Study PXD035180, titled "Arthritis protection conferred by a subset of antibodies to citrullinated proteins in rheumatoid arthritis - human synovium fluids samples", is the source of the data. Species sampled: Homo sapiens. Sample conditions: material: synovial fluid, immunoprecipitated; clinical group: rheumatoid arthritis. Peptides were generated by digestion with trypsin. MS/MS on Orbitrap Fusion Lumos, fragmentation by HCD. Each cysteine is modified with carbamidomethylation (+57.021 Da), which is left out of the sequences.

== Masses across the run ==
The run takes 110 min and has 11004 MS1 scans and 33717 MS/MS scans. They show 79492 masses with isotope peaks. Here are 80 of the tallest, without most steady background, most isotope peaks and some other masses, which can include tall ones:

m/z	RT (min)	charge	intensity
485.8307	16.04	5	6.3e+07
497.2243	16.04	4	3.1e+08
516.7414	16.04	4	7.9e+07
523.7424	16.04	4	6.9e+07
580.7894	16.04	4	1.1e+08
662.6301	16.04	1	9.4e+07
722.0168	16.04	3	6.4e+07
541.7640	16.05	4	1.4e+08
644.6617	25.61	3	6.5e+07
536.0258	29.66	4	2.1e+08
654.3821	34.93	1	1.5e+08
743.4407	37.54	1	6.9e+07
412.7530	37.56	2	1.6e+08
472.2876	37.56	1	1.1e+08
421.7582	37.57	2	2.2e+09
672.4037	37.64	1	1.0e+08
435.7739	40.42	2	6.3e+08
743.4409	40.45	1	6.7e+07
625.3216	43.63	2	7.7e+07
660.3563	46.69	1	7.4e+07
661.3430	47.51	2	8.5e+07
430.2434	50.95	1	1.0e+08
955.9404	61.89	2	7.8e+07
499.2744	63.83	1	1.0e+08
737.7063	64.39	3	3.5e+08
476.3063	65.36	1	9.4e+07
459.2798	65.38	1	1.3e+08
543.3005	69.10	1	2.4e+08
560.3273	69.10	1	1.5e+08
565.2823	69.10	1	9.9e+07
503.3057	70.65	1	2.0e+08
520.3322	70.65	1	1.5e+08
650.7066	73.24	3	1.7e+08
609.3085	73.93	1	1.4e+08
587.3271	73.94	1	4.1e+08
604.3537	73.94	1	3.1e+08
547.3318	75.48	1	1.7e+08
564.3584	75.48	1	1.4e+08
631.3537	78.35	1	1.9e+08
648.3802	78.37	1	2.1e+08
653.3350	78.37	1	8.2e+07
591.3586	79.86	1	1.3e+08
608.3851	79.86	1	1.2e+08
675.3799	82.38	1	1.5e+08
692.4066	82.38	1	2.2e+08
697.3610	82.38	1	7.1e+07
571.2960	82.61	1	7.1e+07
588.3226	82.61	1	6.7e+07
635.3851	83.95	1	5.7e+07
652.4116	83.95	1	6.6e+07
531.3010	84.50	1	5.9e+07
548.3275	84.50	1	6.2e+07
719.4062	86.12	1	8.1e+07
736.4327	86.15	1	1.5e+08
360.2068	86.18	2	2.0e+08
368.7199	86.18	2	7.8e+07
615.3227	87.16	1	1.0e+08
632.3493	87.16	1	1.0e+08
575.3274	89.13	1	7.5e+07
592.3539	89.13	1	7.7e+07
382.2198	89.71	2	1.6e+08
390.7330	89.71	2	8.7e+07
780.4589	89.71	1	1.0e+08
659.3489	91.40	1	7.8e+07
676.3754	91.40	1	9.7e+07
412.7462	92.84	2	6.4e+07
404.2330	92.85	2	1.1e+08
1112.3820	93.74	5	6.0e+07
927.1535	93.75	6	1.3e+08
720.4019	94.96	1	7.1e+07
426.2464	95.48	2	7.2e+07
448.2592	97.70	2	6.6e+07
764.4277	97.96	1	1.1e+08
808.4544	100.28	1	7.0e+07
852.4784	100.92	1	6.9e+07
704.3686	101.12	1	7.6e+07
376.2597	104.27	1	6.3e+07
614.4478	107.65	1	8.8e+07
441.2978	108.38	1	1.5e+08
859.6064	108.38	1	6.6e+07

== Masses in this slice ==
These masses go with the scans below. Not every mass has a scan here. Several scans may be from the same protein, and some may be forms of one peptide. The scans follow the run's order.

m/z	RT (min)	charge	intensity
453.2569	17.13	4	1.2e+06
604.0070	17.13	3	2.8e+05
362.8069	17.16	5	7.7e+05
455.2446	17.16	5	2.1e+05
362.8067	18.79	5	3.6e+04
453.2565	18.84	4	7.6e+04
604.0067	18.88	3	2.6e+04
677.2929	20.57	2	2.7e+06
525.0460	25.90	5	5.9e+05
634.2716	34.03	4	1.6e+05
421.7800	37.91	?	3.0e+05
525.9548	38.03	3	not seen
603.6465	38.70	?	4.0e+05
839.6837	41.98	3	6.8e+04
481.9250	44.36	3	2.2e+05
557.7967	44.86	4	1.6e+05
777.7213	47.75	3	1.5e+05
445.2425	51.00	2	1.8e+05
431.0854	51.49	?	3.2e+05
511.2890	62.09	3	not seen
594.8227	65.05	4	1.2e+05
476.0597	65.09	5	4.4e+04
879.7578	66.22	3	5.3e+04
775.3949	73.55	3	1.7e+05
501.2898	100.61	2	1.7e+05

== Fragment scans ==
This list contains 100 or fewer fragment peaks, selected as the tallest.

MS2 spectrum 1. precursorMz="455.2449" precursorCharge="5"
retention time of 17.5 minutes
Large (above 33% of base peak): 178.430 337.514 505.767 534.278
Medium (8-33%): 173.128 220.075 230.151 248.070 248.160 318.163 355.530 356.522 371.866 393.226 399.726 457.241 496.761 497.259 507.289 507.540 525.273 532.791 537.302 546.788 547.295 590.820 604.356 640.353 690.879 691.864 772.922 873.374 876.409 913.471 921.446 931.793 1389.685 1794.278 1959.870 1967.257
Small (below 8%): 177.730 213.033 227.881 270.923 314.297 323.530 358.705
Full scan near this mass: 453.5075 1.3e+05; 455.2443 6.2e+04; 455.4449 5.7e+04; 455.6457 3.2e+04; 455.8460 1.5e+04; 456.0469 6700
Ion assignments:
y(2): 248.160
y(7)^2: 399.726
y(8): 913.471
y(8)^2: 457.241
y(9)^2: 505.767
y(9)^3: 337.514
y(10)^2: 534.278
y(10)^3: 356.522
y(11)^2: 590.820
y(12)^2: 640.353
y(13)^2: 690.879
y(15)^3: 537.302
b(2): 248.070
b(9)^2: 497.259
b(10)^2: 546.788
y(2)-18: 230.151
y(9)-18^2: 496.761
y(10)-18^2: 525.273
a(2): 220.075
Rank 1: SCSKTVTKTVIGPDGHKEVTK
Assignment confidence: 99%
Competing matches: -
From: Fibrinogen alpha chain (FGA, P02671)

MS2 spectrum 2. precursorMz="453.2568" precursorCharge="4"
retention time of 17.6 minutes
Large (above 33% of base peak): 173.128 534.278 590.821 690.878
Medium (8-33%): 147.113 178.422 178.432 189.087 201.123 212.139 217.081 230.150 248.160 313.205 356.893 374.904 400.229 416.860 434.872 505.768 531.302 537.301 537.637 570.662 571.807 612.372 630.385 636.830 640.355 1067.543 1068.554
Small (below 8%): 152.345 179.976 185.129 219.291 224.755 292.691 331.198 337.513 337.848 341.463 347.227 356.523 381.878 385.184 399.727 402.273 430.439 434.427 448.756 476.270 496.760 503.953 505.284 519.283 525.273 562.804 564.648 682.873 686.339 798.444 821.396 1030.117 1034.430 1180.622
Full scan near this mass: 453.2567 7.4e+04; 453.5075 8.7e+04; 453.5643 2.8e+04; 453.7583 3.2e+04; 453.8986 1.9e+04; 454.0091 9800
Relative to scan 1, this peptide measures about 462.19 Da lighter. The peaks in common include that scan's y(9)^2, y(9)^3, y(10)^2, y(10)^3, y(11)^2, y(12)^2, y(13)^2 and y(15)^3.
Ion assignments:
y(1): 147.113
y(2): 248.160
y(3): 347.227
y(4): 476.270
y(7): 798.444
y(7)^2: 399.727
y(9)^2: 505.768
y(9)^3: 337.513
y(10): 1067.543
y(10)^2: 534.278
y(10)^3: 356.523
y(11): 1180.622
y(11)^2: 590.821
y(12)^2: 640.355
y(13)^2: 690.878
y(15)^3: 537.301
b(2): 201.123
b(6): 630.385
y(2)-18: 230.150
y(9)-18^2: 496.760
y(10)-18^2: 525.273
b(6)-18: 612.372
a(2): 173.128
p-18^4: 448.756
internal TKT: 331.198
y(9)^3 M+1: 337.848
y(15)^3 M+1: 537.637
y(10) M+1: 1068.554
Rank 1: TVTKTVIGPDGHKEVTK
Assignment confidence: 99%
Competing matches: -
From: Fibrinogen alpha chain (FGA, P02671)

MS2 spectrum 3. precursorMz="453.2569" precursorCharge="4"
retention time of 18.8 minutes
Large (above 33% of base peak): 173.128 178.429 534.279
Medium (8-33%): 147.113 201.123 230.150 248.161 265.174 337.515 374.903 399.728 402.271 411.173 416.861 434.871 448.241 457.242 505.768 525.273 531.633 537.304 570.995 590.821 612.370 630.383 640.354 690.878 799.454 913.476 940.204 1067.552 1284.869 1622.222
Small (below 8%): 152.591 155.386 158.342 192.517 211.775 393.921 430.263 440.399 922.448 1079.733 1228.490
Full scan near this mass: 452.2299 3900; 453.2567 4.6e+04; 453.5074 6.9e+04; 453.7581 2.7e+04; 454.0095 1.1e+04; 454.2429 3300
The same precursor as scan 2. Shared peaks include that scan's y(9)^2, y(9)^3, y(10), y(10)^2, y(11)^2, y(12)^2, y(13)^2 and y(15)^3.
Ion assignments:
y(1): 147.113
y(2): 248.161
y(7)^2: 399.728
y(8): 913.476
y(8)^2: 457.242
y(9)^2: 505.768
y(9)^3: 337.515
y(10): 1067.552
y(10)^2: 534.279
y(11)^2: 590.821
y(12)^2: 640.354
y(13)^2: 690.878
y(15)^3: 537.304
b(2): 201.123
b(4): 430.263
b(6): 630.383
y(2)-18: 230.150
y(8)-18^2: 448.241
y(10)-18^2: 525.273
b(6)-18: 612.370
a(2): 173.128
a(4): 402.271
Rank 1: TVTKTVIGPDGHKEVTK
Assignment confidence: 99%
Competing matches: -
From: Fibrinogen alpha chain (FGA, P02671)

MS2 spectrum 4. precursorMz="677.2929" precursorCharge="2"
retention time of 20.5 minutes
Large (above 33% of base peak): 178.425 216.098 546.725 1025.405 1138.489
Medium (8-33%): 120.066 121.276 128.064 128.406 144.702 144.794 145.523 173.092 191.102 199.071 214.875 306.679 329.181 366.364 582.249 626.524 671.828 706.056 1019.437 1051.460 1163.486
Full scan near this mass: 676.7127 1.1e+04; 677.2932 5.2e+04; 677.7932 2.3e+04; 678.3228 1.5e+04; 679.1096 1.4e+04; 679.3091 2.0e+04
Ion assignments:
y(1): 120.066
y(2): 191.102
y(9): 1025.405
y(10): 1138.489
b(2): 216.098
b(3): 329.181
b(9)^2: 546.725
b(10): 1163.486
b(10)^2: 582.249
y(2)-18: 173.092
b(2)-17: 199.071
Rank 1: SQLCECDKAAAT
Assignment confidence: 85%
Competing matches: -
From: Phospholipase A2, membrane associated (PLA2G2A, P14555)

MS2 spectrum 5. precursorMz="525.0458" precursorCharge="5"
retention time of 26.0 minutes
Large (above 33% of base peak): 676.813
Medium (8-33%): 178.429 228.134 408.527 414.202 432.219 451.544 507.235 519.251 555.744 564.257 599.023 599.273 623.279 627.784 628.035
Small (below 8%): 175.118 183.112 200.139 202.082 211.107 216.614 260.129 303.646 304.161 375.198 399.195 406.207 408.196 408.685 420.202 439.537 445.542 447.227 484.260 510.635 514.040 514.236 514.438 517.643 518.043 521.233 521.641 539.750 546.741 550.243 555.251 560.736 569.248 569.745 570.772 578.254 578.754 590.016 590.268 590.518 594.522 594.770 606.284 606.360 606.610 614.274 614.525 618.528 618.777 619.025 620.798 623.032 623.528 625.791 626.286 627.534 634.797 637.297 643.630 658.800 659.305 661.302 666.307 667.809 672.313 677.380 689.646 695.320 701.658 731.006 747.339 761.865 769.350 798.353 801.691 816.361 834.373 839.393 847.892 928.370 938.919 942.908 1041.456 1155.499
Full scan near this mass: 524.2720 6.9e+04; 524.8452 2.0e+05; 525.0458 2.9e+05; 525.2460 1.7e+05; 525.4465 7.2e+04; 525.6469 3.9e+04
Ion assignments:
y(1): 175.118
y(2): 304.161
y(3): 375.198
y(4): 432.219
y(4)^2: 216.614
y(5): 519.251
y(5)^2: 260.129
y(6): 606.284
y(6)^2: 303.646
y(11)^2: 570.772
y(13)^2: 676.813
y(13)^3: 451.544
y(15)^2: 761.865
y(17)^2: 847.892
y(22)^3: 731.006
y(23)^3: 769.350
b(2): 228.134
b(12): 1155.499
b(12)^2: 578.254
b(13)^2: 634.797
b(20)^3: 672.313
y(13)-18^2: 667.809
b(2)-17: 211.107
b(12)-18^2: 569.248
b(12)-17^2: 569.745
b(13)-18^2: 625.791
b(13)-17^2: 626.286
a(2): 200.139
internal NS: 202.082
b(12)^2 M+1: 578.754
Rank 1: LNSDGSHSKGDGIPDRFSGSSSGAER picked at isotope +1
Assignment confidence: 98%
Competing matches: -
From: Immunoglobulin lambda variable 4-69 (IGLV4-69, A0A075B6H9)

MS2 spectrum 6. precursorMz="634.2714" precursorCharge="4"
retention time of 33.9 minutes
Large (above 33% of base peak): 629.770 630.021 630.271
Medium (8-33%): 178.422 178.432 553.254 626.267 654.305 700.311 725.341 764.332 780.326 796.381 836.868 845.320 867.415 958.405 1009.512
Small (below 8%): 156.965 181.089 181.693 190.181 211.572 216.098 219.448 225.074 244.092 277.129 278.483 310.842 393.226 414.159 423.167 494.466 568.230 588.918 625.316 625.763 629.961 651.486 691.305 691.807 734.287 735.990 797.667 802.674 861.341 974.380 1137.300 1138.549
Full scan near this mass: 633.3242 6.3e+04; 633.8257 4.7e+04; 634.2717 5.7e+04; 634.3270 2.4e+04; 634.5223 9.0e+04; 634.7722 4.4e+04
Ion assignments:
y(3): 393.226
y(4): 553.254
y(4)^2: 277.129
y(5): 654.305
y(6): 725.341
y(7): 796.381
y(8): 867.415
y(12)^2: 700.311
y(13)^2: 780.326
y(14)^2: 836.868
y(19)^3: 764.332
y(20)^3: 802.674
b(2): 244.092
b(6): 734.287
b(9)^2: 568.230
y(12)-18^2: 691.305
b(7)-17: 845.320
b(7)-17^2: 423.167
b(8)-17: 958.405
b(14)-17^2: 861.341
a(2): 216.098
p-18^4: 629.770
p-17^4: 630.021
p-17^4 M+1: 630.271
y(12)-18^2 M+1: 691.807
Rank 1: QDSCRSQLCECDKAAATCFAR
Assignment confidence: 99%
Competing matches: -
From: Phospholipase A2, membrane associated (PLA2G2A, P14555)

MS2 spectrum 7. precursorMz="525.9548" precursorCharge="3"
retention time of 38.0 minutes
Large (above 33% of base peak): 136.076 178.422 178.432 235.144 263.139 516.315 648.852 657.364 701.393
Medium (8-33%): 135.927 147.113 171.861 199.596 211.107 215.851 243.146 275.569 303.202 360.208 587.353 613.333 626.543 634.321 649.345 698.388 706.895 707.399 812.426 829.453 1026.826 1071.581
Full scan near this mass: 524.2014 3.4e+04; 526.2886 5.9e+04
Ion assignments:
y(1): 147.113
y(3): 303.202
y(5): 516.315
y(6): 587.353
y(7): 701.393
y(8): 829.453
y(10): 1071.581
y(12)^2: 657.364
y(13)^2: 706.895
b(2): 263.139
b(5): 634.321
y(8)-17: 812.426
y(12)-17^2: 648.852
y(13)-17^2: 698.388
a(2): 235.144
internal NK: 243.146
immonium Y: 136.076
y(13)^2 M+1: 707.399
Rank 1: YVNKEIQNAVNGVK
Assignment confidence: 99%
Competing matches: -
From: Clusterin (CLU, P10909)

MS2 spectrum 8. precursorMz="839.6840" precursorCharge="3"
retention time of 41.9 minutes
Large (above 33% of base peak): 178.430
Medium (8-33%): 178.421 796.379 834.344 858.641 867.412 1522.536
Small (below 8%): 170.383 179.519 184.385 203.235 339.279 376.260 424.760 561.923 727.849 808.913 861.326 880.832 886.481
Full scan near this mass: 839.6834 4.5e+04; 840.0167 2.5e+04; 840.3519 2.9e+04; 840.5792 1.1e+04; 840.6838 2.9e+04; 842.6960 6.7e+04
Ion assignments:
y(7): 796.379
y(8): 867.412
b(12): 1522.536
b(14)^2: 861.326
Rank 1: (pyro)-QDSCRSQLCECDKAAATCFAR
Assignment confidence: 60%
Competing matches: -
From: Phospholipase A2, membrane associated (PLA2G2A, P14555), if the peptide is right

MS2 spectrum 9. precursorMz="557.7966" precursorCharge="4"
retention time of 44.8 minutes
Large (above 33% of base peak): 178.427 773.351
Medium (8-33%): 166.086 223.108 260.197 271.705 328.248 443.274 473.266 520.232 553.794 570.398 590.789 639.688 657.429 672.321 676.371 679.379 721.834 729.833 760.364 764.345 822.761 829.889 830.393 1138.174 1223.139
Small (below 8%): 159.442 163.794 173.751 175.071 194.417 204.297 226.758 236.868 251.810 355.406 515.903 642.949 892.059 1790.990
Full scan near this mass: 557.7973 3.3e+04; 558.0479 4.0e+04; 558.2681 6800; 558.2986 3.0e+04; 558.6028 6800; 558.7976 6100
Ion assignments:
y(2): 260.197
y(6): 676.371
y(10)^2: 590.789
y(11)^2: 672.321
y(12)^2: 729.833
y(13)^2: 773.351
y(13)^3: 515.903
y(14)^2: 829.889
b(5): 570.398
b(8)^2: 443.274
y(13)-18^2: 764.345
y(14)^2 M+1: 830.393
Rank 1: KKVITISDYSECKGVMEIK
Assignment confidence: 90%
Competing matches: -
From: Myeloid cell nuclear differentiation antigen (MNDA, P41218)

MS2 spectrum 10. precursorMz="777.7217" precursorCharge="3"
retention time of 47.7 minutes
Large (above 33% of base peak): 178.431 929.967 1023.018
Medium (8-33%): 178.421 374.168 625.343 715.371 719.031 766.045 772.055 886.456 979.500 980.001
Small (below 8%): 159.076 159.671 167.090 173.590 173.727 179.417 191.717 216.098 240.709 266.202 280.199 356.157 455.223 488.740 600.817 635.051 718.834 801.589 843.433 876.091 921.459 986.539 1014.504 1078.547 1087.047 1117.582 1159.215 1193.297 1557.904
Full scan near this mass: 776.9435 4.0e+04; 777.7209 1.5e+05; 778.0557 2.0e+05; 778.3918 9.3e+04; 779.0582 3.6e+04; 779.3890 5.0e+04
Ion assignments:
y(6): 625.343
y(12)^2: 715.371
y(15)^2: 886.456
y(16)^2: 929.967
y(17)^2: 979.500
y(18)^2: 1023.018
y(19)^2: 1087.047
b(2): 159.076
b(4): 374.168
y(16)-17^2: 921.459
y(18)-17^2: 1014.504
b(4)-18: 356.157
b(5)-18: 455.223
internal SQ: 216.098
y(17)^2 M+1: 980.001
Rank 1: ASQSVSS(fo)NLAWYQQKPGQAPR
Assignment confidence: 35%
Competing matches: -
From: Immunoglobulin kappa variable 3D-15 (IGKV3D-15, A0A087WSY6) (or a close relative), if the peptide is right

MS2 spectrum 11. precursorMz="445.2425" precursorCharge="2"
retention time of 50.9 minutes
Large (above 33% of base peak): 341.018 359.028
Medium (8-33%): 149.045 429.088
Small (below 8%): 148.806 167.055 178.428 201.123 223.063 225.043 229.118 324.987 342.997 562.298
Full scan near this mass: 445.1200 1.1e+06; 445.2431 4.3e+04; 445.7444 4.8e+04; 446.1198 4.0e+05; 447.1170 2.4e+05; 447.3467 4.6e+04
Ion assignments:
y(5): 562.298
b(2): 229.118
a(2): 201.123
Rank 1: DLVPGNFK
Assignment confidence: 65%
Competing matches: -
From: Fibrinogen alpha chain (FGA, P02671), if the peptide is right

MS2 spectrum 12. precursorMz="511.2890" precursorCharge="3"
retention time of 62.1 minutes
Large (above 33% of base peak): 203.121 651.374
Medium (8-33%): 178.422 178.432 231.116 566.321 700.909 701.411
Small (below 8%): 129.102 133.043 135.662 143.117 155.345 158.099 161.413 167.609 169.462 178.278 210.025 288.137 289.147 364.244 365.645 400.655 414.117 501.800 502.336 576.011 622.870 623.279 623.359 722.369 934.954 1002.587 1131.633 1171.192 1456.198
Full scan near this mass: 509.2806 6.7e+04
Ion assignments:
y(4): 502.336
y(9): 1002.587
y(9)^2: 501.800
y(10): 1131.633
y(10)^2: 566.321
y(11)^2: 622.870
y(12)^2: 651.374
y(13)^2: 700.909
b(2): 231.116
b(3): 288.137
a(2): 203.121
y(13)^2 M+1: 701.411
Rank 1: MVGLEGSDKLTILR
Assignment confidence: 90%
Competing matches: -
From: Ficolin-2 (FCN2, Q15485)

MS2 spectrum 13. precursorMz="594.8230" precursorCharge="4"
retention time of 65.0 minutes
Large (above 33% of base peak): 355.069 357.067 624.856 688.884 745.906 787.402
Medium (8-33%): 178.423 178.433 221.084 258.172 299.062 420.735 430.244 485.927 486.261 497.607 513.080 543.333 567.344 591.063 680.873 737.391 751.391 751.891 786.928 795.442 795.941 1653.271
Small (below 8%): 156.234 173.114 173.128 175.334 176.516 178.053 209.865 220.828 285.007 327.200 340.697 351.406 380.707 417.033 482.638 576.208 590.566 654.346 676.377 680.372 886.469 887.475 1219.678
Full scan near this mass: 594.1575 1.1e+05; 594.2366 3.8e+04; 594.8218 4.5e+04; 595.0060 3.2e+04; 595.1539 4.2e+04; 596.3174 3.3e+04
Ion assignments:
y(9)^2: 567.344
y(10)^2: 624.856
y(11)^2: 688.884
y(12)^2: 745.906
y(12)^3: 497.607
y(13)^2: 795.442
b(4): 430.244
b(5): 543.333
b(7): 787.402
b(8): 886.469
y(11)-17^2: 680.372
y(12)-17^2: 737.391
y(13)-17^2: 786.928
p-17^4: 590.566
y(11)-17^2 M+1: 680.873
y(13)^2 M+1: 795.941
b(8) M+1: 887.475
Rank 1: MKGLIDEVNQDFTNRINKLK
Assignment confidence: 90%
Competing matches: -
From: Fibrinogen alpha chain (FGA, P02671)

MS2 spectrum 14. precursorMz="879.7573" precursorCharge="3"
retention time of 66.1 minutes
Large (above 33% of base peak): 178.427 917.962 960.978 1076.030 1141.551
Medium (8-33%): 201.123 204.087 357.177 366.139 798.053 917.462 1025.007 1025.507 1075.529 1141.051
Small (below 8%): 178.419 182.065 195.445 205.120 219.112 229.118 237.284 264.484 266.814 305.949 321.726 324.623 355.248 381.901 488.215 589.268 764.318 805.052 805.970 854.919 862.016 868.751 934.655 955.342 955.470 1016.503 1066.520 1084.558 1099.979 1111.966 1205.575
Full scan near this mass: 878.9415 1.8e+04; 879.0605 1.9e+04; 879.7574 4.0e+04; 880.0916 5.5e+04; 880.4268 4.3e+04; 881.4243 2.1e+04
Ion assignments: none
Rank 1: unknown

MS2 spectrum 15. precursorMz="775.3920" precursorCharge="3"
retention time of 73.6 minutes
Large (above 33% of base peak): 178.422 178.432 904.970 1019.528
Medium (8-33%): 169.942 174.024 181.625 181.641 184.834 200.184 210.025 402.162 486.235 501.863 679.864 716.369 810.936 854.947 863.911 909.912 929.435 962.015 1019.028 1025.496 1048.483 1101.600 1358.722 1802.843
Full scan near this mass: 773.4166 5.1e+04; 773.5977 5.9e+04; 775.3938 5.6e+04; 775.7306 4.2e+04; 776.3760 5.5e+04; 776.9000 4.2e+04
Ion assignments: none
Rank 1: not identified

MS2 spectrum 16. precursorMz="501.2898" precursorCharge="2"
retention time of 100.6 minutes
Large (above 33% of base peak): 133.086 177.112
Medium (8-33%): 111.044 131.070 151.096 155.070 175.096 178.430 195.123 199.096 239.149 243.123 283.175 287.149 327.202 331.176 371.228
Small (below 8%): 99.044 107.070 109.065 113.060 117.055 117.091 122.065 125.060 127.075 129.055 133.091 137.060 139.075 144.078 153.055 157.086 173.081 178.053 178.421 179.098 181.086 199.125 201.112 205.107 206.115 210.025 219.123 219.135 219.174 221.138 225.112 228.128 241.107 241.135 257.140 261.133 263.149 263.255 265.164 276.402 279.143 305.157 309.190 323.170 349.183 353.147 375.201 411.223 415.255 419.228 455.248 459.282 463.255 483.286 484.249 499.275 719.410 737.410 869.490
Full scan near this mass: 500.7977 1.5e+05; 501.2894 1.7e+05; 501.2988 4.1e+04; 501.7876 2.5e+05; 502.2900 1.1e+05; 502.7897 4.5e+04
Ion assignments: none
Rank 1: unidentified

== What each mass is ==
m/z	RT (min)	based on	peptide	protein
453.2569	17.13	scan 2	TVTKTVIGPDGHKEVTK	FGA
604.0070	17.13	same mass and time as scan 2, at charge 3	TVTKTVIGPDGHKEVTK	FGA
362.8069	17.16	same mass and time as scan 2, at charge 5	TVTKTVIGPDGHKEVTK	FGA
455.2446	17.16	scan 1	SCSKTVTKTVIGPDGHKEVTK	FGA
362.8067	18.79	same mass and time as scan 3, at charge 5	TVTKTVIGPDGHKEVTK	FGA
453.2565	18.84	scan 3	TVTKTVIGPDGHKEVTK	FGA
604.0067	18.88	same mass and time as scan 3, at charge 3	TVTKTVIGPDGHKEVTK	FGA
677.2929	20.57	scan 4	SQLCECDKAAAT	PLA2G2A
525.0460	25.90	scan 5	LNSDGSHSKGDGIPDRFSGSSSGAER picked at isotope +1	IGLV4-69
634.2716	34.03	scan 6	QDSCRSQLCECDKAAATCFAR	PLA2G2A
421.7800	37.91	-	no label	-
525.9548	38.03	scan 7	YVNKEIQNAVNGVK	CLU
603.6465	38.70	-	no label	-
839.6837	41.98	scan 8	(pyro)-QDSCRSQLCECDKAAATCFAR (uncertain)	PLA2G2A, if the peptide is right
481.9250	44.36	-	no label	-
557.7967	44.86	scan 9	KKVITISDYSECKGVMEIK	MNDA
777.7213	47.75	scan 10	ASQSVSS(fo)NLAWYQQKPGQAPR (only a guess)	IGKV3D-15 (or a close relative), if the peptide is right
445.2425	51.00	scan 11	DLVPGNFK (uncertain)	FGA, if the peptide is right
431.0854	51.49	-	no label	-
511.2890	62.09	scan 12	MVGLEGSDKLTILR	FCN2
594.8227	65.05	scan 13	MKGLIDEVNQDFTNRINKLK	FGA
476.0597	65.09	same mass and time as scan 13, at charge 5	MKGLIDEVNQDFTNRINKLK	FGA
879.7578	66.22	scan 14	no label	-
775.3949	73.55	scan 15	no label	-
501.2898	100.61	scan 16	no label	-

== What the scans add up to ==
- Scans 1, 2, 3 and 13: 3 peptides of Fibrinogen alpha chain (FGA, P02671). These scans cover residues 70-89 and 460-480 of its 866 residues. Scan 11 may belong here too.
- Scans 4 and 6: 2 peptides of Phospholipase A2, membrane associated (PLA2G2A, P14555). These scans cover residues 100-120 of its 144 residues. Scan 8 may belong here too.